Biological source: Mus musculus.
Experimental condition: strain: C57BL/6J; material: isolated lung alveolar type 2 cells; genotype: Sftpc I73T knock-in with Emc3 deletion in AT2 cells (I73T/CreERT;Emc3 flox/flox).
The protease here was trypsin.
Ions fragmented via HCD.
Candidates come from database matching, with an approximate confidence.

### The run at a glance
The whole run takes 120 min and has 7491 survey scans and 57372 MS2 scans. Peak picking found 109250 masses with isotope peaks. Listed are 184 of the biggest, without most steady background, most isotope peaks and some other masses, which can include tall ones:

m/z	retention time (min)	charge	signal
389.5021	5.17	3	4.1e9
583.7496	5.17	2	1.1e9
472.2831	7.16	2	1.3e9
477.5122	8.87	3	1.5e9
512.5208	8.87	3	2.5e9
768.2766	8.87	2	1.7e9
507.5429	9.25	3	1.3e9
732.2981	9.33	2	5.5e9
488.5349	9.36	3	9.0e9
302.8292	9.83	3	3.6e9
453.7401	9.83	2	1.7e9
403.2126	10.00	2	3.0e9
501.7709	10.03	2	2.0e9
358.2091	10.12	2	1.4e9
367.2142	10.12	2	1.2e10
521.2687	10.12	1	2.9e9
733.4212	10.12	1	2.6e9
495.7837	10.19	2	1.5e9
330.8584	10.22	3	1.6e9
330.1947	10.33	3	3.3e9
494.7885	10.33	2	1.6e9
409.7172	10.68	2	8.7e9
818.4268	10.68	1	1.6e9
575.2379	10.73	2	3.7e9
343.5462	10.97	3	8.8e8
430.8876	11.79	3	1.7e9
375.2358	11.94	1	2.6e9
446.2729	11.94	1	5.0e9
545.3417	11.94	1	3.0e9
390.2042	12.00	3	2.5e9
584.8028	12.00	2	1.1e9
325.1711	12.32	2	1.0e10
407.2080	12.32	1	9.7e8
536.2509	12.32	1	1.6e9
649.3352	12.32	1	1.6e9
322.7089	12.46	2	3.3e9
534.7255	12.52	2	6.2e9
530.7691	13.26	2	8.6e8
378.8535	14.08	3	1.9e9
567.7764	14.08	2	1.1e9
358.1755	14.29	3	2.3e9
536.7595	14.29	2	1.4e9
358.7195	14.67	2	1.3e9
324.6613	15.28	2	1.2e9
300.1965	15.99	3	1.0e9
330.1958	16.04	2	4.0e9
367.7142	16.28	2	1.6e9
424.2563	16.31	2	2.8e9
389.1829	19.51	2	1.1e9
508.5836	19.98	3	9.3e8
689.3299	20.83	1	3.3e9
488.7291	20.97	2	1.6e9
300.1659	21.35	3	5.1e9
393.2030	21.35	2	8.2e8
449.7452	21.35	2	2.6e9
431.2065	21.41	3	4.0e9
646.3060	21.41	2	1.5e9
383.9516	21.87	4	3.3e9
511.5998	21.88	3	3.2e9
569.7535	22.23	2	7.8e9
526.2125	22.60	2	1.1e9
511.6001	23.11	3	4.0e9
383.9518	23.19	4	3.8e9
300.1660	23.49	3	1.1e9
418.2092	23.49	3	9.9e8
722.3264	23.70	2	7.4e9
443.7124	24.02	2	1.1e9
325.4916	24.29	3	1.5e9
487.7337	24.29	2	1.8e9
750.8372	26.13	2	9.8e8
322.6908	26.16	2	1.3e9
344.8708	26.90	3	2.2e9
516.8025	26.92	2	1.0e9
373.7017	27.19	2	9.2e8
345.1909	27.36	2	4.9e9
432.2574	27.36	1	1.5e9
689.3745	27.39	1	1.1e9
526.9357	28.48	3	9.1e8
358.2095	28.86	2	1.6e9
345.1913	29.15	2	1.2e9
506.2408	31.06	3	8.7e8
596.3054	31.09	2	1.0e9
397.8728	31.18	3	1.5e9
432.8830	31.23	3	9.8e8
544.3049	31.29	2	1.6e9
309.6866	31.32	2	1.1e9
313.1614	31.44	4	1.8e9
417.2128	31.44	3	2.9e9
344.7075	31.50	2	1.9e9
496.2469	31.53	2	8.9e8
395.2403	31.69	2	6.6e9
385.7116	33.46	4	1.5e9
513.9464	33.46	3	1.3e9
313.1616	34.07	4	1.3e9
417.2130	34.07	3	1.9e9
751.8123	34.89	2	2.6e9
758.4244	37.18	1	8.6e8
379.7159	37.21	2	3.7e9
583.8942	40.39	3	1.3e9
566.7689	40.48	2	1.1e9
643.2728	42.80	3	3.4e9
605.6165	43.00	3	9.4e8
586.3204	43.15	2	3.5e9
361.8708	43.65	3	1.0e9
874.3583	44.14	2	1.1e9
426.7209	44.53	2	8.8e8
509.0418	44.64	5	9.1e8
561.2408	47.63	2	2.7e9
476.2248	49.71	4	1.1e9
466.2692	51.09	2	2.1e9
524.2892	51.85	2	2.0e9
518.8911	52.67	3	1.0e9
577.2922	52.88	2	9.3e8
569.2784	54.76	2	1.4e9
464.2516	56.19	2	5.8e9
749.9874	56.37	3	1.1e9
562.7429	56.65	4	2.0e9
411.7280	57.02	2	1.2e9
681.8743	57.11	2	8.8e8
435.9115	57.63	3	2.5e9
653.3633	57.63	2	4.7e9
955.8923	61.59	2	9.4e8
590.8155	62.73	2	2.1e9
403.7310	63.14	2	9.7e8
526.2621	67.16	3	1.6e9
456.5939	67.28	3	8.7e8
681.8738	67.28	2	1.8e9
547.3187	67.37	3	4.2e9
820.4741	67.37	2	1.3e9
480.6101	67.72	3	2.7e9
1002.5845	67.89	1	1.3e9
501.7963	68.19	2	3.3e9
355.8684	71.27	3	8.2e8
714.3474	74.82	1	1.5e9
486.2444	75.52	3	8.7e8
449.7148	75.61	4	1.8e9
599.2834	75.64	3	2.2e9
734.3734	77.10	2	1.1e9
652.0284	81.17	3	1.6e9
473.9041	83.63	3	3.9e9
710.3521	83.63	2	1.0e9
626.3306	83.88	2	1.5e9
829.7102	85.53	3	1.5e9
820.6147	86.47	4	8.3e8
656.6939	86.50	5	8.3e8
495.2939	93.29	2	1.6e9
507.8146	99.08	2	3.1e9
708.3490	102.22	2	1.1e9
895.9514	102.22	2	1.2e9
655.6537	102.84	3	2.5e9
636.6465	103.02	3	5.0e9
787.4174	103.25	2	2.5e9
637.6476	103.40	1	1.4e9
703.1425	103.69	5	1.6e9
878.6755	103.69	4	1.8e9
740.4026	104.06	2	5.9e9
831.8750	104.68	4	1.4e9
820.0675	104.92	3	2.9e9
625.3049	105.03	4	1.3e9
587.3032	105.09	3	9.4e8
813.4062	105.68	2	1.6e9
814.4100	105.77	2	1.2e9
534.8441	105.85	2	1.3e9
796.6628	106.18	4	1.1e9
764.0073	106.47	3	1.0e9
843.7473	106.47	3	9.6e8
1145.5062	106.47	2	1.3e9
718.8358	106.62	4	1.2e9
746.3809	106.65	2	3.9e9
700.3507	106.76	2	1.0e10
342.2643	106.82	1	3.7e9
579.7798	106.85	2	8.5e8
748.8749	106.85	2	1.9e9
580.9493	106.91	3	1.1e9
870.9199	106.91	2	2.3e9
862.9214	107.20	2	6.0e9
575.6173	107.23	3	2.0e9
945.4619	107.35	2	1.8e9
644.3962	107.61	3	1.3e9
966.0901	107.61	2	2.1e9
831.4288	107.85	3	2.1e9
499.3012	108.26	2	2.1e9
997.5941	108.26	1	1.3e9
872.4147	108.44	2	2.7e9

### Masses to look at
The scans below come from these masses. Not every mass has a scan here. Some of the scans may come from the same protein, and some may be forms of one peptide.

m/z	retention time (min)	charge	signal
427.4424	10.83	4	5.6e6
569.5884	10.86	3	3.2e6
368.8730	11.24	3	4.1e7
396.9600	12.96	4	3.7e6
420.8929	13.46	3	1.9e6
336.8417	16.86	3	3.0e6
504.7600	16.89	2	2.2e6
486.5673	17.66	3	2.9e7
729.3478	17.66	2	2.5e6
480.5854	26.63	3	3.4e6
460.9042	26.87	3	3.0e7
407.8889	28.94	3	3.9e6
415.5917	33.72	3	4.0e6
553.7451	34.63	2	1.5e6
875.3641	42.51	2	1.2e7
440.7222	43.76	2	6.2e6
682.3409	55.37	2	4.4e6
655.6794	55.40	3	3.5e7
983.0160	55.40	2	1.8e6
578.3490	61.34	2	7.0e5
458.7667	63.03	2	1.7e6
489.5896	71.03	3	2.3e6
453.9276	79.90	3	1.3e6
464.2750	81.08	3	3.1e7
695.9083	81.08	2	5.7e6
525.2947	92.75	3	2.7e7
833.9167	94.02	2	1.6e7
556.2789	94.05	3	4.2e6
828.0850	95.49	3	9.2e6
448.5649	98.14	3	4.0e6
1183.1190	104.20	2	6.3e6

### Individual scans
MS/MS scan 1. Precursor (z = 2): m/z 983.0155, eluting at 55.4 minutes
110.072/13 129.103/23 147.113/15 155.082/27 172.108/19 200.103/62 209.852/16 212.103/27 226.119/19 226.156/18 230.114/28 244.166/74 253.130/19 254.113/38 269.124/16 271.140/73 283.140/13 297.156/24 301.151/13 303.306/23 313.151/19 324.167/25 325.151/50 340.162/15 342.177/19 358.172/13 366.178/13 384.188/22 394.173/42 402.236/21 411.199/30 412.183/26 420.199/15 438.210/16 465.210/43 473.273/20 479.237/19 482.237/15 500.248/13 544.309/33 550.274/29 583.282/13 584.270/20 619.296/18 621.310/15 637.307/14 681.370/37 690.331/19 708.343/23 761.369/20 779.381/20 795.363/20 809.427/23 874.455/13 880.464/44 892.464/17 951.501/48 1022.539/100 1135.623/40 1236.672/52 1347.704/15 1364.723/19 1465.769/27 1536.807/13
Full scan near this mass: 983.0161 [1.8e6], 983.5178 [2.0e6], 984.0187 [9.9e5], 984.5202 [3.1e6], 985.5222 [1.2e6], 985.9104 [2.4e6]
Identified fragments: 147.113 is y1 +K, 244.166 is y2 +P, 402.236 is y4 +SA, 473.273 is y5 +A, 544.309 is y6 +A, 681.370 is y7 +H, 809.427 is y8 +Q, 880.464 is y9 +A, 951.501 is y10 +A, 1022.539 is y11 +A, 1135.623 is y12 +I, 1236.672 is y13 +T, 1364.723 is y14 +Q, 1465.769 is y15 +T, 1536.807 is y16 +A, 200.103 is b2 +QA, 271.140 is b3 +A, 342.177 is b4 +A, 500.248 is b6 +SA, 129.103 is y1-H2O, 226.156 is y2-H2O, 1347.704 is y14-NH3, 874.455 is y19-H2O(2+), 253.130 is b3-H2O, 254.113 is b3-NH3, 324.167 is b4-H2O, 325.151 is b4-NH3, 411.199 is b5-H2O, 412.183 is b5-NH3, 482.237 is b6-H2O, 583.282 is b7-H2O, 584.270 is b7-NH3, 172.108 is a2, 212.103 is int. TQ-H2O, 230.114 is int. TQ, 283.140 is int. ATQ-H2O, 301.151 is int. ATQ, 110.072 is imm. H
Potential peptides: {"QAAASATQTIAAAQHAASAPK": 0.99}
From: Talin-1 (Tln1, P26039)

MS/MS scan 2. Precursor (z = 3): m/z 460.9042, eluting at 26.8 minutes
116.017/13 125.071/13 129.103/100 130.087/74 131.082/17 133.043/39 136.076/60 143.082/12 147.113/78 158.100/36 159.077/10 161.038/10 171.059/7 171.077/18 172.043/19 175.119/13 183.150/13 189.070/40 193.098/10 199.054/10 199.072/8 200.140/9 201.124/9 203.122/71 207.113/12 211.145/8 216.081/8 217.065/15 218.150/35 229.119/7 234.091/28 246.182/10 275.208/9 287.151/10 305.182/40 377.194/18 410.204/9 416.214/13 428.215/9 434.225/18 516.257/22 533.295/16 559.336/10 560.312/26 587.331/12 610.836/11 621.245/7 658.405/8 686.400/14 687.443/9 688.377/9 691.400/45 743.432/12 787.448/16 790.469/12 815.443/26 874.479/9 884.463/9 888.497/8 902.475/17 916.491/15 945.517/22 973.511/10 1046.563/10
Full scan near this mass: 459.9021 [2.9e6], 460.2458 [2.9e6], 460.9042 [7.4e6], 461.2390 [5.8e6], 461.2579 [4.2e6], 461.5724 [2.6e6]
Identified fragments: 147.113 is y1 +K, 218.150 is y2 +A, 305.182 is y3 +S, 434.225 is y4 +E, 533.295 is y5 +V, 743.432 is y7 +PI, 560.312 is y10(2+) +GYR, 610.836 is y11(2+) +T, 129.103 is y1-H2O, 130.087 is y1-NH3, 200.140 is y2-H2O, 201.124 is y2-NH3, 416.214 is y4-H2O, 621.245 is b5-NH3, 133.043 is a1, 234.091 is a2, 377.194 is int. GYR, 136.076 is imm. Y
Potential peptides: {"C(cam)TGYRPIVESAK": 0.99}
From: Aldehyde oxidase 3 (Aox3, G3X982)

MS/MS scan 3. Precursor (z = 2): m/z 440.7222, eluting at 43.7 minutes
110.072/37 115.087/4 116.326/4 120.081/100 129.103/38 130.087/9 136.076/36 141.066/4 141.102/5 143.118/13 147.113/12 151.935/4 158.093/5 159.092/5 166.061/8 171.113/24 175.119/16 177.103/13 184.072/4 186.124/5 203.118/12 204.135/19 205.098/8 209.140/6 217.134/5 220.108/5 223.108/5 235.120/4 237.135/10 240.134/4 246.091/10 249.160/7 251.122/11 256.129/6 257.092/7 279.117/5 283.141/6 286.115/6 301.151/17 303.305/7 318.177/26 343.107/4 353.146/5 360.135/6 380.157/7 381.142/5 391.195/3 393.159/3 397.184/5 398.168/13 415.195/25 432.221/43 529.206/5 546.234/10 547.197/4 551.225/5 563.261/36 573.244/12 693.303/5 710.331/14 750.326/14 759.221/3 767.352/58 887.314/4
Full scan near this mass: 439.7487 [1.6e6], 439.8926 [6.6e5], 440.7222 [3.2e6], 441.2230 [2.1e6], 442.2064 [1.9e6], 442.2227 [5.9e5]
Identified fragments: 147.113 is y1 +K, 204.135 is y2 +G, 432.221 is y4 +NN, 710.331 is y6 +FM, 767.352 is y7 +G, 171.113 is b2 +IG, 563.261 is b5 +FMN, 129.103 is y1-H2O, 130.087 is y1-NH3, 186.124 is y2-H2O, 301.151 is y3-NH3, 415.195 is y4-NH3, 693.303 is y6-NH3, 750.326 is y7-NH3, 546.234 is b5-NH3, 143.118 is a2, 177.103 is int. GF-CO, 205.098 is int. GF, 246.091 is int. MN, 251.122 is int. FM-CO, 279.117 is int. FM, 286.115 is int. NNG, 360.135 is int. MNN, 393.159 is int. FMN, 120.081 is imm. F
Potential peptides: {"IGFMNNGK": 0.99}
From: Aldehyde oxidase 3 (Aox3, G3X982)

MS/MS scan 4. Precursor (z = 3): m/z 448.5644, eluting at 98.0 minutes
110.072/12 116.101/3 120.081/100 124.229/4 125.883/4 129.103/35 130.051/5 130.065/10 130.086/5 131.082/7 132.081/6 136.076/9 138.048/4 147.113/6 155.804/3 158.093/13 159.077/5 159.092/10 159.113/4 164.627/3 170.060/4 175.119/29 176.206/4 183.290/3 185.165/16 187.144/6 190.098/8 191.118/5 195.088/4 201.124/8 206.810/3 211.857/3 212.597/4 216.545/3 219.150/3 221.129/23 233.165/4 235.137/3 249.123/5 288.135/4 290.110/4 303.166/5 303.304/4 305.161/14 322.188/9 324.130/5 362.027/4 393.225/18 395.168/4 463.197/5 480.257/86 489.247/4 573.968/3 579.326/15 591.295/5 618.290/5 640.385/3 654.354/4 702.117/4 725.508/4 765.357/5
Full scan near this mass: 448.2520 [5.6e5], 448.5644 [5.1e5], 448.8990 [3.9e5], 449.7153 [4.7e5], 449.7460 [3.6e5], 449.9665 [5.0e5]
Identified fragments: 175.119 is y1 +R, 322.188 is y2 +F, 393.225 is y3 +A, 480.257 is y4 +S, 579.326 is y5 +V, 303.166 is b3 +SSK, 489.247 is b4 +W, 618.290 is b5 +E, 765.357 is b6 +F, 158.093 is y1-NH3, 305.161 is y2-NH3, 131.082 is int. SA-CO, 159.077 is int. SA, 463.197 is int. WEF, 591.295 is int. KWEF, 120.081 is imm. F, 159.092 is imm. W
Potential peptides: {"SSKWEFVSAFR": 0.99}
From: Aldehyde oxidase 3 (Aox3, G3X982)

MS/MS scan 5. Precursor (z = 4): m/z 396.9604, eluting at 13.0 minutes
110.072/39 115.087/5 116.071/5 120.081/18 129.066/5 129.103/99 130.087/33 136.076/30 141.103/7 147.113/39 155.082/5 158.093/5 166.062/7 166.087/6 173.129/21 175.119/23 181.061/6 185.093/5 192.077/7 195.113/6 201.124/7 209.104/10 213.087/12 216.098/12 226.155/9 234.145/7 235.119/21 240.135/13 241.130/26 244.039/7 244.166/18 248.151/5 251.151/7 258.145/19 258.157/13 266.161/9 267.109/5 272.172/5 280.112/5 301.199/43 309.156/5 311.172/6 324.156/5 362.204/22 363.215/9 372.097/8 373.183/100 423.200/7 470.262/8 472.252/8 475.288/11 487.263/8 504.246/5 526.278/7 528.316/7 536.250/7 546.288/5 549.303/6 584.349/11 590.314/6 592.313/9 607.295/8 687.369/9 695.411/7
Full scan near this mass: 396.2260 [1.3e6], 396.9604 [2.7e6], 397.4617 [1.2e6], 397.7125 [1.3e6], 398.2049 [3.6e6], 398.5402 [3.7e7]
Identified fragments: 147.113 is y1 +K, 362.204 is y3 +SQ, 475.288 is y4 +I, 590.314 is y5 +D, 687.369 is y6 +P, 258.157 is b2 +TR, 373.183 is b3 +D, 607.295 is b5 +PH, 129.103 is y1-H2O, 130.087 is y1-NH3, 258.145 is y2-NH3, 241.130 is b2-NH3, 363.215 is int. PHK, 504.246 is int. KYPD, 526.278 is int. PHKY, 110.072 is imm. H, 136.076 is imm. Y
Potential peptides: {"TRDPHKYPDISQK": 0.99}
From: Aldehyde oxidase 3 (Aox3, G3X982)

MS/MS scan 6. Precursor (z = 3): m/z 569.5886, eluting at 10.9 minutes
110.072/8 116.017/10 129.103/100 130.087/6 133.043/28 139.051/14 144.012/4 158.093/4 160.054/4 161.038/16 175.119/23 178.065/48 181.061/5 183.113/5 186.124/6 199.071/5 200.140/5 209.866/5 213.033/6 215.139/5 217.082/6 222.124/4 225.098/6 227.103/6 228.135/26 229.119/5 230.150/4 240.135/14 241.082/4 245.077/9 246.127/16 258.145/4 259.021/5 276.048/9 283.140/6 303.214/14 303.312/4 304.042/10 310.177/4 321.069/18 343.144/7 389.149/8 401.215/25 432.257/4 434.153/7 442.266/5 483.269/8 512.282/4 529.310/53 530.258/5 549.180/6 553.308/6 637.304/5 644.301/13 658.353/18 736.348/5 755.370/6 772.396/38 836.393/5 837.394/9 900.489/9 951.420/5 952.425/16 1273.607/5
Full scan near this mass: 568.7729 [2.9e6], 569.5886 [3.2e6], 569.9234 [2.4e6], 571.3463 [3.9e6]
Identified fragments: 303.214 is y2 +RK, 432.257 is y3 +E, 529.310 is y4 +P, 658.353 is y5 +E, 772.396 is y6 +N, 900.489 is y7 +K, 1273.607 is y10 +DEE, 637.304 is y10(2+), 321.069 is b2 +C(cam)C(cam), 434.153 is b3 +L, 549.180 is b4 +D, 129.103 is y1-H2O, 130.087 is y1-NH3, 512.282 is y4-NH3, 755.370 is y6-NH3, 133.043 is a1, 389.149 is int. C(cam)LD
Potential peptides: {"C(cam)C(cam)LDEEKNEPERK": 0.99}
From: Aldehyde oxidase 3 (Aox3, G3X982)

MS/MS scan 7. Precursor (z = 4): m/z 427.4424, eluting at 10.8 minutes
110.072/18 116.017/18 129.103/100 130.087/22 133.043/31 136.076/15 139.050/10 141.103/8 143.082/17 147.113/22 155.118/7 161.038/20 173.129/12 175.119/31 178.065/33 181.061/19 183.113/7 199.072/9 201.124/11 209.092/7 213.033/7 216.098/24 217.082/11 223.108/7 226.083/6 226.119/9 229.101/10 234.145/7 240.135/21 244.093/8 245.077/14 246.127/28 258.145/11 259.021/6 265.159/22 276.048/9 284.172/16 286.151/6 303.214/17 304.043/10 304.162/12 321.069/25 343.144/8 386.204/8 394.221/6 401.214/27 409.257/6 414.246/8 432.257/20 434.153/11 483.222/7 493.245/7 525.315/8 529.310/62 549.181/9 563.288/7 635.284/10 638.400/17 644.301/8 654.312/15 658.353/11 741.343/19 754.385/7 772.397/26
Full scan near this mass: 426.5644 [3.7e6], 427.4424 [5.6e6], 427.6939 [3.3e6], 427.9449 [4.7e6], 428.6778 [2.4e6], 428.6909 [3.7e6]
Same neutral mass as scan 6, at another charge and at about the same time. The peaks in common include scan 6's b2, b3, b4, y2, y3, y4, y5 and y6.
Identified fragments: 147.113 is y1 +K, 303.214 is y2 +R, 432.257 is y3 +E, 529.310 is y4 +P, 265.159 is y4(2+), 658.353 is y5 +E, 772.397 is y6 +N, 321.069 is b2 +C(cam)C(cam), 434.153 is b3 +L, 549.181 is b4 +D, 129.103 is y1-H2O, 130.087 is y1-NH3, 414.246 is y3-H2O, 754.385 is y6-H2O, 133.043 is a1
Potential peptides: {"C(cam)C(cam)LDEEKNEPERK": 0.99}
From: Aldehyde oxidase 3 (Aox3, G3X982)

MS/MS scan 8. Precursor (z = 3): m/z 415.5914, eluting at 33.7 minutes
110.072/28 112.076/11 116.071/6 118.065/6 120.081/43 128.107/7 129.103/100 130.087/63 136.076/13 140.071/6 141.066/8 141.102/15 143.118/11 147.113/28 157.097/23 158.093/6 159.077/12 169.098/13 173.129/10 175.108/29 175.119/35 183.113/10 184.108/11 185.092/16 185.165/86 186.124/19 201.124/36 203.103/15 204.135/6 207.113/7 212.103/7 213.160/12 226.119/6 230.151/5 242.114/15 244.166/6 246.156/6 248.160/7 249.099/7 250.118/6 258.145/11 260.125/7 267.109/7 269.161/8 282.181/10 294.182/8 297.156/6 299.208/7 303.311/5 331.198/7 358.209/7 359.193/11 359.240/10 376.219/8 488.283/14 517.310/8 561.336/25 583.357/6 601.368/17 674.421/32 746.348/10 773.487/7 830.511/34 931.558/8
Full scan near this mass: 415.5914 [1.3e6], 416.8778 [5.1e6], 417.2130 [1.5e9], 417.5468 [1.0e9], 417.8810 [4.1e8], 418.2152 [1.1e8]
Identified fragments: 147.113 is y1 +K, 248.160 is y2 +T, 376.219 is y3 +Q, 561.336 is y4 +K(cam), 674.421 is y5 +L, 773.487 is y6 +V, 830.511 is y7 +G, 931.558 is y8 +T, 213.160 is b2 +LV, 129.103 is y1-H2O, 130.087 is y1-NH3, 230.151 is y2-H2O, 116.071 is y2-NH3(2+), 358.209 is y3-H2O, 359.193 is y3-NH3, 185.165 is a2, 242.114 is int. TTG-H2O, 258.145 is int. TGV, 260.125 is int. TTG
Potential peptides: {"LVTTGVLK(cam)QTK": 0.90}
From: Histone H1.0 (H1-0, P10922)

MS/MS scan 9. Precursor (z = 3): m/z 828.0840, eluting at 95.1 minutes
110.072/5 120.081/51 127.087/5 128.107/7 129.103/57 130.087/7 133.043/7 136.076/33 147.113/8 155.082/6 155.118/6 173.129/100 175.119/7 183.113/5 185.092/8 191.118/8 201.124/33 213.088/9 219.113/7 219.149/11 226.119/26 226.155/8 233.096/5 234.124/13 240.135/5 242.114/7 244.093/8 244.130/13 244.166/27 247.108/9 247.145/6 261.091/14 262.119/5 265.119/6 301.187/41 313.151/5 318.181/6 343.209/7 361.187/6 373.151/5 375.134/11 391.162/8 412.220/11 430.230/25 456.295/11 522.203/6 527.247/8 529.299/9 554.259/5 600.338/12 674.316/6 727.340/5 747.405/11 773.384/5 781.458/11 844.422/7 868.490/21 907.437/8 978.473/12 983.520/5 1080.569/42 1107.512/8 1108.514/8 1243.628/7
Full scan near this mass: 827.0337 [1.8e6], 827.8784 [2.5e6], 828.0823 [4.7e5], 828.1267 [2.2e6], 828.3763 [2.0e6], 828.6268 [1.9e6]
Identified fragments: 175.119 is y1 +R, 343.209 is y3 +PA, 456.295 is y4 +L, 781.458 is y7 +PVE, 868.490 is y8 +S, 983.520 is y9 +D, 1080.569 is y10 +P, 1243.628 is y11 +Y, 185.092 is b2 +(ac)-AA, 242.114 is b3 +G, 554.259 is b6 +PQS, 136.076 is imm. Y
Potential peptides: {"(ac)-AAGPQSSGAAVSAAAYPDSPVELPAR": 0.90}
From: Transmembrane protein 42 (Tmem42, Q9CR22)

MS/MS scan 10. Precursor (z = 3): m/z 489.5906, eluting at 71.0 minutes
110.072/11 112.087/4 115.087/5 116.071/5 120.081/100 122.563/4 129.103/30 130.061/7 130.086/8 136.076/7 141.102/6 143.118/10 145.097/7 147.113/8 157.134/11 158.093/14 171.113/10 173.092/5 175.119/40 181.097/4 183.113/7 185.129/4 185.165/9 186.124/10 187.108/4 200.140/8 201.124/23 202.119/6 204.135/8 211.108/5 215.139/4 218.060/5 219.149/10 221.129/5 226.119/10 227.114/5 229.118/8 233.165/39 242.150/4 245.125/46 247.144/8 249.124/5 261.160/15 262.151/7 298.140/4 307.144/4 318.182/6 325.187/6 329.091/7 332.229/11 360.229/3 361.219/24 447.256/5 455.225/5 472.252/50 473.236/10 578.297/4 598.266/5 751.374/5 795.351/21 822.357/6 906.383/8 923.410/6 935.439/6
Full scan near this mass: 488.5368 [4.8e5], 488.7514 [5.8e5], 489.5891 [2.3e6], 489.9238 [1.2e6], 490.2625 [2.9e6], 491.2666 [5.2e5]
Identified fragments: 147.113 is y1 +K, 204.135 is y2 +G, 332.229 is y3 +K, 447.256 is y4 +D, 578.297 is y5 +M, 795.351 is y7 +GC(cam), 923.410 is y8 +Q, 261.160 is b2 +LF, 360.229 is b3 +V, 129.103 is y1-H2O, 130.086 is y1-NH3, 186.124 is y2-H2O, 187.108 is y2-NH3, 906.383 is y8-NH3, 233.165 is a2, 318.182 is int. FVA, 120.081 is imm. F
Potential peptides: {"LFVALQGC(cam)MDKGK": 0.99}
From: Very long-chain specific acyl-CoA dehydrogenase, mitochondrial (Acadvl, P50544)

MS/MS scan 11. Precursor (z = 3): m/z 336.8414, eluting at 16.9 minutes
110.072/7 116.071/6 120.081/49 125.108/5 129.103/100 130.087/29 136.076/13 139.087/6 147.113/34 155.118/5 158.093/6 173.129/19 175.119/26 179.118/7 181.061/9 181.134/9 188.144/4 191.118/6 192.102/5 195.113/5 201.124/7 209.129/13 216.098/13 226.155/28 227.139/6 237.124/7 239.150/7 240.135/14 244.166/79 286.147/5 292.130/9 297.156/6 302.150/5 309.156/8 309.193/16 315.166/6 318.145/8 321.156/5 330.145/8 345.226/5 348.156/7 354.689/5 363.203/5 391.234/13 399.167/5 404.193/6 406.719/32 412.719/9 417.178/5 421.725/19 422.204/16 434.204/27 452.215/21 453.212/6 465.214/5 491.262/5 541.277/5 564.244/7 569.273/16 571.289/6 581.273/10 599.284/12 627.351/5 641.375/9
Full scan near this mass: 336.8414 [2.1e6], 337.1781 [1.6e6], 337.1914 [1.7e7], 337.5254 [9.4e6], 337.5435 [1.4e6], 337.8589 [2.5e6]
Identified fragments: 147.113 is y1 +K, 452.215 is y4 +SAM(ox), 315.166 is b3 +KDA, 129.103 is y1-H2O, 130.087 is y1-NH3, 348.156 is y3-NH3, 434.204 is y4-H2O, 564.244 is y5-NH3, 297.156 is b3-H2O
Potential peptides: {"KDALESAM(ox)K": 0.90}
From: Protein transport protein Sec16A (Sec16a, E9QAT4)

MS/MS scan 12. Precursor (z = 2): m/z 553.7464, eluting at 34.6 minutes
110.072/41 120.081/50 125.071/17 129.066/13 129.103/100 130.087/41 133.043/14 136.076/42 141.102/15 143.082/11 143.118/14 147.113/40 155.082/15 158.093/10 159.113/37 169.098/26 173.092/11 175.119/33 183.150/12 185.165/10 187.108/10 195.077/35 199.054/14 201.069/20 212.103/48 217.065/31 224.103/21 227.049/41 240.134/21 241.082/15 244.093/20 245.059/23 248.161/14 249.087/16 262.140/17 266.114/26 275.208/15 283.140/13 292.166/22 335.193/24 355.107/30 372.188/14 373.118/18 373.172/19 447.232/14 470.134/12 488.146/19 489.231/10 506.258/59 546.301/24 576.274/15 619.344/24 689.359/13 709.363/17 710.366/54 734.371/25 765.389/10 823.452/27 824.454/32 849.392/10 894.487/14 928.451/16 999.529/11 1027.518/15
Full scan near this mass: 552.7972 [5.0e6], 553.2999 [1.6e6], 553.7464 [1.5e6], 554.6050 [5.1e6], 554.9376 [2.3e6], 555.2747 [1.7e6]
Identified fragments: 147.113 is y1 +K, 248.161 is y2 +T, 335.193 is y3 +S, 506.258 is y5 +GN, 619.344 is y6 +L, 734.371 is y7 +D, 245.059 is b2 +C(pyrocam)T, 373.118 is b3 +Q, 488.146 is b4 +D, 129.103 is y1-H2O, 130.087 is y1-NH3, 489.231 is y5-NH3, 227.049 is b2-H2O, 355.107 is b3-H2O, 470.134 is b4-H2O, 217.065 is a2, 372.188 is int. LGNS
Potential peptides: {"C(pyrocam)TQDLGNSTK": 0.75, "something else": 0.25}
From: Talin-1 (Tln1, P26039), if the peptide is right

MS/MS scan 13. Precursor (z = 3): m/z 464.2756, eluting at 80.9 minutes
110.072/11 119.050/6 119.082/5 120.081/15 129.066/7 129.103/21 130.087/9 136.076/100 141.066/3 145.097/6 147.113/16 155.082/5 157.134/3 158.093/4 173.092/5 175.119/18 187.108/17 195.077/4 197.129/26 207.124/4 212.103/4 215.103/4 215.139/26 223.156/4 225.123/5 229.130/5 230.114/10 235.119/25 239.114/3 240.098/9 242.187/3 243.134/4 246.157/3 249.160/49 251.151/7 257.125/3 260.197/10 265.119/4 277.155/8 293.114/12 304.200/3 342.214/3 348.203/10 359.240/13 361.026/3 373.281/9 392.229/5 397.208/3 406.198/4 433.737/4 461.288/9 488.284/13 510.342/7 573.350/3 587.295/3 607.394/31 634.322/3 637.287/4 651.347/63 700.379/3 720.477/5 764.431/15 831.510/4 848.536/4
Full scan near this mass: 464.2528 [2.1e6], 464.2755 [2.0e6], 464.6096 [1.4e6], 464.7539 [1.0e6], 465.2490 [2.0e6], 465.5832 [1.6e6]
Identified fragments: 147.113 is y1 +K, 260.197 is y2 +L, 373.281 is y3 +L, 510.342 is y4 +H, 607.394 is y5 +P, 304.200 is y5(2+), 720.477 is y6 +L, 848.536 is y7 +Q, 243.134 is b2 +EL, 129.103 is y1-H2O, 130.087 is y1-NH3, 242.187 is y2-H2O, 831.510 is y7-NH3, 225.123 is b2-H2O, 397.208 is b4-H2O, 215.139 is a2, 348.203 is int. LPH, 461.288 is int. LPHL, 110.072 is imm. H
Potential peptides: {"ELATQQLPHLLK": 0.99}
From: Protein S100-A13 (S100a13, P97352)
Likely interfering peptide: YLYEIAR/2 at m/z 464.25, with 175.119 is y1, 246.157 is y2, 277.155 is b2, 359.240 is y3, 488.284 is y4, 651.347 is y5, 764.431 is y6

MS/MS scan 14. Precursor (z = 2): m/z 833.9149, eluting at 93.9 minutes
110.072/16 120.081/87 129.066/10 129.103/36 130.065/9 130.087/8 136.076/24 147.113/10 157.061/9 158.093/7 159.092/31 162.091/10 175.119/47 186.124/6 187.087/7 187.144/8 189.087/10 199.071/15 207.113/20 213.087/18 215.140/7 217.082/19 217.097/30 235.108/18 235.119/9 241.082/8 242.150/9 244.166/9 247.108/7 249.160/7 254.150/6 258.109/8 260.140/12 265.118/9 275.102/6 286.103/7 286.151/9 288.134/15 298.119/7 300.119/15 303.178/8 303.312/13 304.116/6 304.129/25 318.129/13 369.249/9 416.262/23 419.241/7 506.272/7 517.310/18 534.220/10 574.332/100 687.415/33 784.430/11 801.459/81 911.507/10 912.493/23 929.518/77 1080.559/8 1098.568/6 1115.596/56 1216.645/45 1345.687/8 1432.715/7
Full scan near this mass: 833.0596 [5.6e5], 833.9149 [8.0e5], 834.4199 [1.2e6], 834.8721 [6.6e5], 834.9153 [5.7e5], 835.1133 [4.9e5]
Identified fragments: 175.119 is y1 +R, 303.178 is y2 +Q, 416.262 is y3 +L, 517.310 is y4 +T, 574.332 is y5 +G, 687.415 is y6 +L, 801.459 is y7 +N, 929.518 is y8 +Q, 1115.596 is y9 +W, 1216.645 is y10 +T, 1345.687 is y11 +E, 1432.715 is y12 +S, 235.108 is b2 +FS, 158.093 is y1-NH3, 286.151 is y2-NH3, 784.430 is y7-NH3, 911.507 is y8-H2O, 912.493 is y8-NH3, 1098.568 is y9-NH3, 217.097 is b2-H2O, 304.129 is b3-H2O, 534.220 is b5-H2O, 207.113 is a2, 187.144 is int. TL-CO, 189.087 is int. SE-CO, 199.071 is int. SE-H2O, 215.140 is int. TL, 217.082 is int. SE, 242.150 is int. LQ, 260.140 is int. TW-CO, 286.103 is int. SSE-H2O, 288.134 is int. TW, 300.119 is int. SET-H2O, 304.116 is int. SSE, 318.129 is int. SET, 120.081 is imm. F, 159.092 is imm. W
Potential peptides: {"FSSETWQNLGTLQR": 0.99}
From: Putative protein-lysine deacylase ABHD14B (Abhd14b, Q8VCR7)

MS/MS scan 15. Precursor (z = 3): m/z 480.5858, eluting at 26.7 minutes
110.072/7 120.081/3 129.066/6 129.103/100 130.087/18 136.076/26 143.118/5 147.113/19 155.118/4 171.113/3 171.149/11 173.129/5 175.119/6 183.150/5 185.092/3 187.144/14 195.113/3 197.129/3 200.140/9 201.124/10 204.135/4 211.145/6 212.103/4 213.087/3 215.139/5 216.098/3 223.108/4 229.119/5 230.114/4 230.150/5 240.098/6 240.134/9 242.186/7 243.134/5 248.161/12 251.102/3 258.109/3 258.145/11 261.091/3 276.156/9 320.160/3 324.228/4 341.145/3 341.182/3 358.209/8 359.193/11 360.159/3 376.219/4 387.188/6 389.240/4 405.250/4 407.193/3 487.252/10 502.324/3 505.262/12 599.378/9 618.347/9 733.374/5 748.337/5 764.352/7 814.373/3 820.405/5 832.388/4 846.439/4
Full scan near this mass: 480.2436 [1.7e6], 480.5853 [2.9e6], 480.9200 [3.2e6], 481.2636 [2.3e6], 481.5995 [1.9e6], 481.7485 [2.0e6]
Identified fragments: 147.113 is y1 +K, 248.161 is y2 +T, 376.219 is y3 +Q, 505.262 is y4 +E, 618.347 is y5 +L, 733.374 is y6 +D, 820.405 is y7 +S, 242.186 is b2 +LK, 405.250 is b3 +Y, 129.103 is y1-H2O, 130.087 is y1-NH3, 230.150 is y2-H2O, 358.209 is y3-H2O, 359.193 is y3-NH3, 487.252 is y4-H2O, 136.076 is imm. Y
Potential peptides: {"LKYSQSDLEQTK": 0.99}
From: Structural maintenance of chromosomes protein 1A (Smc1a, Q9CU62)

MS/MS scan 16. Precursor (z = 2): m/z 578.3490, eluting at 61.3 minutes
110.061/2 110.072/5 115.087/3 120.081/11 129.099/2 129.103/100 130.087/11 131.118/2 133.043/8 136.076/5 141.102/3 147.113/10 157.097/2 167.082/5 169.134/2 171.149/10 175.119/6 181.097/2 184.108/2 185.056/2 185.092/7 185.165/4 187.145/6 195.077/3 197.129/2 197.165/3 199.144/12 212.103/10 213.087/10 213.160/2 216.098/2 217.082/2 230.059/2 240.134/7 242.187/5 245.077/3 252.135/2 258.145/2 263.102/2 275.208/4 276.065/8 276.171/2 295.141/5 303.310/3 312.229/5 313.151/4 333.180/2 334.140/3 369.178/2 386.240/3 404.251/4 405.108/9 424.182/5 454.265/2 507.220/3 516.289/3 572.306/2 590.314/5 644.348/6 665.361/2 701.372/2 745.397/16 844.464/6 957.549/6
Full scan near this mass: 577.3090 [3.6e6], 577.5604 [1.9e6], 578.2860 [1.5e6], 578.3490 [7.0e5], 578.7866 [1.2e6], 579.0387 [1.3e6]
Identified fragments: 175.119 is y1 +R, 516.289 is y6, 644.348 is y8 +GA, 745.397 is y9 +T, 844.464 is y10 +V, 957.549 is y11 +L, 199.144 is b2 +VV, 312.229 is b3 +L, 171.149 is a2
Potential peptides: {"VVLVTGAGGGLGR": 0.99}
From: Peroxisomal multifunctional enzyme type 2 (Hsd17b4, P51660)

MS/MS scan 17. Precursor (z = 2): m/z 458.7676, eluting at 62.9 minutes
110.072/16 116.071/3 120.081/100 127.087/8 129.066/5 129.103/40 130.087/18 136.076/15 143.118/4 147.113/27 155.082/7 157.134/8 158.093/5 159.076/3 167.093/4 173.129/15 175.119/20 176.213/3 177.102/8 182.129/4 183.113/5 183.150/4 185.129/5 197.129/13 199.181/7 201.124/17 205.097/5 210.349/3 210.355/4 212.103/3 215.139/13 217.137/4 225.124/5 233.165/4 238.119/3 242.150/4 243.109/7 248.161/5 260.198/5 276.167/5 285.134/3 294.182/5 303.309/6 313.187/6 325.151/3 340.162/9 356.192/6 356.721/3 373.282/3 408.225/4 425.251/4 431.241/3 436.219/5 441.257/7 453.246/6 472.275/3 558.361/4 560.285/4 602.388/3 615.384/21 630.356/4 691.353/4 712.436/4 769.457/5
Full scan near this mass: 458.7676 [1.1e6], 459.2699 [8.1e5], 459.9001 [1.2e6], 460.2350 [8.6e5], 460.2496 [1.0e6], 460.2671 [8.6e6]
Identified fragments: 147.113 is y1 +K, 260.198 is y2 +L, 373.282 is y3 +L, 558.361 is y5 +GQ, 615.384 is y6 +G, 712.436 is y7 +P, 356.721 is y7(2+), 769.457 is y8 +G, 205.097 is b2 +FG, 129.103 is y1-H2O, 130.087 is y1-NH3, 177.102 is a2, 212.103 is int. GPG, 243.109 is int. GGQ, 340.162 is int. PGGQ, 356.192 is int. GGQL, 453.246 is int. PGGQL, 120.081 is imm. F
Potential peptides: {"FGPGGQLLK": 0.99}
From: Protein transport protein Sec16A (Sec16a, E9QAT4)

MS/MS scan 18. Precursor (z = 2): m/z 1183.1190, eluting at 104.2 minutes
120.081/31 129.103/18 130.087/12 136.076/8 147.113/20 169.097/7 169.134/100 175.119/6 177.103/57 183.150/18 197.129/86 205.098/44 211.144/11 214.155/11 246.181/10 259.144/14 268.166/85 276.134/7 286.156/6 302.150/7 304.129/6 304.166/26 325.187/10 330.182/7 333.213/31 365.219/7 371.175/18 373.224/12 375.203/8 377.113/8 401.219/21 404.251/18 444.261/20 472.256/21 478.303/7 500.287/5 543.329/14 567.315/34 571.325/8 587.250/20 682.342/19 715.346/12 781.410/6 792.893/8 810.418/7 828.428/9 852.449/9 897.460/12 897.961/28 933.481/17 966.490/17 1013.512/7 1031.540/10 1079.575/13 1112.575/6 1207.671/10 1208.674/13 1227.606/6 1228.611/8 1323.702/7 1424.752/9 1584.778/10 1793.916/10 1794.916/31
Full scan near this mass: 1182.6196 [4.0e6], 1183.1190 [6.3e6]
Identified fragments: nothing assigned
Potential peptides: no reliable match

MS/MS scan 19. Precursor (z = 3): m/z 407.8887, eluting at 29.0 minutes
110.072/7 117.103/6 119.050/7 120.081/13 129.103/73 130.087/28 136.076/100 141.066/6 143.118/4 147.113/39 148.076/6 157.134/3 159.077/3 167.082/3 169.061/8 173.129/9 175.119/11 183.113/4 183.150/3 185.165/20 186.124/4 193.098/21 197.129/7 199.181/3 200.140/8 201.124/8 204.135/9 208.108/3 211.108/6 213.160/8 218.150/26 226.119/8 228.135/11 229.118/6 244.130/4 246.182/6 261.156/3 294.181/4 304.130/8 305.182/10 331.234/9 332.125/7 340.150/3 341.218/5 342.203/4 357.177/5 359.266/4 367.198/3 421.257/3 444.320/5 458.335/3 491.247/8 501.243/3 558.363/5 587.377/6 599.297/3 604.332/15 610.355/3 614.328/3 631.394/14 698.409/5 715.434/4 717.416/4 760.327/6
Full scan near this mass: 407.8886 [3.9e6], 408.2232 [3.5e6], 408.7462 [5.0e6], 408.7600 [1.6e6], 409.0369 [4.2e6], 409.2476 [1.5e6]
Identified fragments: 147.113 is y1 +K, 218.150 is y2 +A, 331.234 is y3 +I, 444.320 is y4 +L, 558.363 is y5 +N, 129.103 is y1-H2O, 130.087 is y1-NH3, 200.140 is y2-H2O, 201.124 is y2-NH3, 169.061 is b2-H2O, 332.125 is b3-H2O, 760.327 is b7-H2O, 159.077 is a2, 341.218 is int. NLI, 136.076 is imm. Y
Potential peptides: {"EGYADKNLIAK": 0.99}
From: Protein BUD31 homolog (Bud31, Q6PGH1)

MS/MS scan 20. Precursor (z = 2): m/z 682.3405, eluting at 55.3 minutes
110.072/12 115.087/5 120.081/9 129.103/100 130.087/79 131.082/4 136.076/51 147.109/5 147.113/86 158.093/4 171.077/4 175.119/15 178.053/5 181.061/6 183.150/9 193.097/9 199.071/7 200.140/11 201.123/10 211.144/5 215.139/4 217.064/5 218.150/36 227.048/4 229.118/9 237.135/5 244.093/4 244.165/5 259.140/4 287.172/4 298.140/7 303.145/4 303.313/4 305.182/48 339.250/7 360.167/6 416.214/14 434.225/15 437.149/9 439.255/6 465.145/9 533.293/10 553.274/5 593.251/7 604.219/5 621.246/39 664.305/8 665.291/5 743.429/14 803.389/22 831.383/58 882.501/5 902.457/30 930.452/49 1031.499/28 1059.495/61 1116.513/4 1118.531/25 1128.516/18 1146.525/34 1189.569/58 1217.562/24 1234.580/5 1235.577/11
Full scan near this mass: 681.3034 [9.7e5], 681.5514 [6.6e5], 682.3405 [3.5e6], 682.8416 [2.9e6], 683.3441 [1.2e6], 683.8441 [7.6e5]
Compared with scan 2, this peptide measures about 17.02 Da lighter. Recurring here: that scan's y1, y2, y3, y4, y5 and y7.
Identified fragments: 147.113 is y1 +K, 218.150 is y2 +A, 305.182 is y3 +S, 434.225 is y4 +E, 533.293 is y5 +V, 743.429 is y7 +PI, 465.145 is b4, 621.246 is b5 +R, 831.383 is b7 +PI, 930.452 is b8 +V, 1059.495 is b9 +E, 1146.525 is b10 +S, 1217.562 is b11 +A, 129.103 is y1-H2O, 130.087 is y1-NH3, 200.140 is y2-H2O, 201.123 is y2-NH3, 287.172 is y3-H2O, 416.214 is y4-H2O, 882.501 is y8-NH3, 227.048 is b2-H2O, 604.219 is b5-NH3, 1128.516 is b10-H2O, 217.064 is a2, 437.149 is a4, 593.251 is a5, 803.389 is a7, 902.457 is a8, 1031.499 is a9, 1118.531 is a10, 1189.569 is a11, 183.150 is int. PI-CO, 211.144 is int. PI, 229.118 is int. VE, 439.255 is int. PIVE, 136.076 is imm. Y
Potential peptides: {"C(pyrocam)TGYRPIVESAK": 0.75, "something else": 0.25}
From: Aldehyde oxidase 3 (Aox3, G3X982), if the peptide is right

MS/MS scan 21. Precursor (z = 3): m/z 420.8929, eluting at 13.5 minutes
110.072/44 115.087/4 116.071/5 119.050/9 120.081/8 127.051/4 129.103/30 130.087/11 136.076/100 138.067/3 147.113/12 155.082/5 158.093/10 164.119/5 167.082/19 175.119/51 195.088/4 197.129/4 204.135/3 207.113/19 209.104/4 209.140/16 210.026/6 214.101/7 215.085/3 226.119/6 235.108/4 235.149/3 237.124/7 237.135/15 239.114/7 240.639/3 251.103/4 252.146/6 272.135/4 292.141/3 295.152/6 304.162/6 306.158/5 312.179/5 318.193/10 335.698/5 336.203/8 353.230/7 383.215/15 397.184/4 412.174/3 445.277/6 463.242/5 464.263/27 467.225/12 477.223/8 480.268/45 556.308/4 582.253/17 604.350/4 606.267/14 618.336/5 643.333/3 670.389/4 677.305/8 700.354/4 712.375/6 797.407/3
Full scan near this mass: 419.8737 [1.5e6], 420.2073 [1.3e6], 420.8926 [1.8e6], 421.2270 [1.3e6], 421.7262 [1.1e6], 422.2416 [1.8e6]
Identified fragments: 175.119 is y1 +R, 312.179 is y2 +H, 383.215 is y3 +A, 480.268 is y4 +P, 240.639 is y4(2+), 643.333 is y5 +Y, 700.354 is y6 +G, 797.407 is y7 +P, 463.242 is y8(2+) +Q, 237.135 is b2 +HV, 336.203 is b3 +V, 464.263 is b4 +Q, 618.336 is b6 +PG, 158.093 is y1-NH3, 295.152 is y2-NH3, 318.193 is b3-H2O, 209.140 is a2, 155.082 is int. PG, 209.104 is int. AH, 226.119 is int. QP, 306.158 is int. PAH, 110.072 is imm. H, 136.076 is imm. Y
Potential peptides: {"HVVQPGYPAHR": 0.99}
From: Dephospho-CoA kinase domain-containing protein (Dcakd, Q8BHC4)

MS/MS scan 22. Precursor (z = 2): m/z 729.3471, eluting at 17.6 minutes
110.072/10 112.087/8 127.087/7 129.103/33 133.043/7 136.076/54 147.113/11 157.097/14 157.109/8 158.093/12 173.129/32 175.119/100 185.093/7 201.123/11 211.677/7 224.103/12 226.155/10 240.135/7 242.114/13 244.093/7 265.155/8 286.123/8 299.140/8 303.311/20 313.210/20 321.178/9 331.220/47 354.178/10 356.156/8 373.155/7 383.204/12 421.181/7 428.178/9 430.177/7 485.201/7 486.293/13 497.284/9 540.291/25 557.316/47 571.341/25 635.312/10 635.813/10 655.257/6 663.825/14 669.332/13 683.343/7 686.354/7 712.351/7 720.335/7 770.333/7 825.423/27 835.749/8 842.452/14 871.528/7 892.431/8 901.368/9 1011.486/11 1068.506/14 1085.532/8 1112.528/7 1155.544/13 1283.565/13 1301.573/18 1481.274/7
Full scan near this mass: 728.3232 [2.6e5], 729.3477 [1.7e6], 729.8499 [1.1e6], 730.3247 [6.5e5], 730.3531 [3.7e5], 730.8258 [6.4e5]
Identified fragments: 175.119 is y1 +R, 331.220 is y2 +R, 557.316 is y4 +PE, 686.354 is y5 +E, 842.452 is y7 +GV, 1085.532 is y10 +GGE, 635.312 is y12(2+) +PS, 663.825 is y13(2+) +G, 286.123 is b3 +MGP, 373.155 is b4 +S, 430.177 is b5 +G, 901.368 is b10, 1283.565 is b13 +PER, 157.109 is y1-H2O, 158.093 is y1-NH3, 313.210 is y2-H2O, 540.291 is y4-NH3, 669.332 is y5-NH3, 825.423 is y7-NH3, 1011.486 is y9-NH3, 1068.506 is y10-NH3, 1155.544 is y11-NH3, 655.257 is b8-H2O, 720.335 is precursor-H2O(2+), 129.103 is int. GV-CO, 157.097 is int. GV, 185.093 is int. PS, 224.103 is int. GPS-H2O, 242.114 is int. GPS, 244.093 is int. GGE, 383.204 is int. PER, 428.178 is int. PSGGE, 485.201 is int. PSGGEG, 112.087 is imm. R-NH3, 635.813 is y12(2+) 13C
Potential peptides: {"MGPSGGEGVEPERR": 0.99}
From: LIM and SH3 domain protein 1 (Lasp1, Q61792)

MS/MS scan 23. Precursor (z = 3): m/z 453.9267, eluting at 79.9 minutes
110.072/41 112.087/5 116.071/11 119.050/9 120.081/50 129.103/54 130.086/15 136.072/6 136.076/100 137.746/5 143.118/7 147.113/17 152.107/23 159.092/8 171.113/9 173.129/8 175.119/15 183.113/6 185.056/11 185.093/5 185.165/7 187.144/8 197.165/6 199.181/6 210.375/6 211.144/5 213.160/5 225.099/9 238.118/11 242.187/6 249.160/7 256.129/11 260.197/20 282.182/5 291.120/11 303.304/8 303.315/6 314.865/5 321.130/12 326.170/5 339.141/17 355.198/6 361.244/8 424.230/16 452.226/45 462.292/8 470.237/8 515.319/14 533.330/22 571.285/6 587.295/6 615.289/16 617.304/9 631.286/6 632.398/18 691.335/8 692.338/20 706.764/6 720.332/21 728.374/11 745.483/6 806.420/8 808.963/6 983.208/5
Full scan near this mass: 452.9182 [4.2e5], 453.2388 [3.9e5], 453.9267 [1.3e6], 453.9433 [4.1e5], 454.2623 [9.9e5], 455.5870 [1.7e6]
Identified fragments: 147.113 is y1 +K, 260.197 is y2 +L, 361.244 is y3 +T, 462.292 is y4 +T, 533.330 is y5 +A, 632.398 is y6 +V, 745.483 is y7 +L, 225.099 is b2 +HS, 339.141 is b3 +N, 452.226 is b4 +L, 615.289 is b5 +Y, 728.374 is b6 +L, 129.103 is y1-H2O, 130.086 is y1-NH3, 242.187 is y2-H2O, 515.319 is y5-H2O, 321.130 is b3-H2O, 424.230 is a4, 587.295 is a5, 143.118 is int. VA-CO, 171.113 is int. VA, 185.165 is int. LV-CO, 213.160 is int. LV, 110.072 is imm. H, 136.076 is imm. Y
Potential peptides: {"HSNLYLVATTLK": 0.99}
From: AP-1 complex subunit mu-2 (Ap1m2, Q9WVP1)

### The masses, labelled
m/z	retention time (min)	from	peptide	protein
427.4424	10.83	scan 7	C(cam)C(cam)LDEEKNEPERK	Aox3
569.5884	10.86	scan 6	C(cam)C(cam)LDEEKNEPERK	Aox3
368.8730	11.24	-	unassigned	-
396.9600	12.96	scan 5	TRDPHKYPDISQK	Aox3
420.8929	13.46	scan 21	HVVQPGYPAHR	Dcakd
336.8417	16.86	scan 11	KDALESAM(ox)K	Sec16a
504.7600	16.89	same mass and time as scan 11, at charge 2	KDALESAM(ox)K	Sec16a
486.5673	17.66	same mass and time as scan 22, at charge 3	MGPSGGEGVEPERR	Lasp1
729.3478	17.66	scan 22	MGPSGGEGVEPERR	Lasp1
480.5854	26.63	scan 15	LKYSQSDLEQTK	Smc1a
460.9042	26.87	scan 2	C(cam)TGYRPIVESAK	Aox3
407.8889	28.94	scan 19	EGYADKNLIAK	Bud31
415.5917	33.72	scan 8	LVTTGVLK(cam)QTK	H1-0
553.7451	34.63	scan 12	C(pyrocam)TQDLGNSTK (uncertain)	Tln1, if the peptide is right
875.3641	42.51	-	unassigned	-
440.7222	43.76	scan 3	IGFMNNGK	Aox3
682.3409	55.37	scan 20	C(pyrocam)TGYRPIVESAK (uncertain)	Aox3, if the peptide is right
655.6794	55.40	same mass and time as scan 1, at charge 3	QAAASATQTIAAAQHAASAPK	Tln1
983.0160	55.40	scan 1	QAAASATQTIAAAQHAASAPK	Tln1
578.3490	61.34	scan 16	VVLVTGAGGGLGR	Hsd17b4
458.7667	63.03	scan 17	FGPGGQLLK	Sec16a
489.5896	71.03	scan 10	LFVALQGC(cam)MDKGK	Acadvl
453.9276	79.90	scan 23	HSNLYLVATTLK	Ap1m2
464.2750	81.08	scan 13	ELATQQLPHLLK	S100a13
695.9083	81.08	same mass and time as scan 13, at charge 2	ELATQQLPHLLK	S100a13
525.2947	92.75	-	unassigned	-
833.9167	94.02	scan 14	FSSETWQNLGTLQR	Abhd14b
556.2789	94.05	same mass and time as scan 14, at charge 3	FSSETWQNLGTLQR	Abhd14b
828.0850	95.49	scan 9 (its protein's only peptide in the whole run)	(ac)-AAGPQSSGAAVSAAAYPDSPVELPAR	Tmem42 (rests on one peptide)
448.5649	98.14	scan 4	SSKWEFVSAFR	Aox3
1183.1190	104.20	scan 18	unassigned	-

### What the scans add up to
- Scans 2, 3, 4, 5, 6 and 7: 5 peptides of Aldehyde oxidase 3 (Aox3, G3X982). These scans cover residues 154-165, 182-194, 419-429, 536-548 and 853-860 of its 1335 residues. Scan 20 may belong here too.
- Scans 11 and 17: 2 peptides of Protein transport protein Sec16A (Sec16a, E9QAT4). These scans cover residues 1469-1477 and 1646-1654 of its 2357 residues.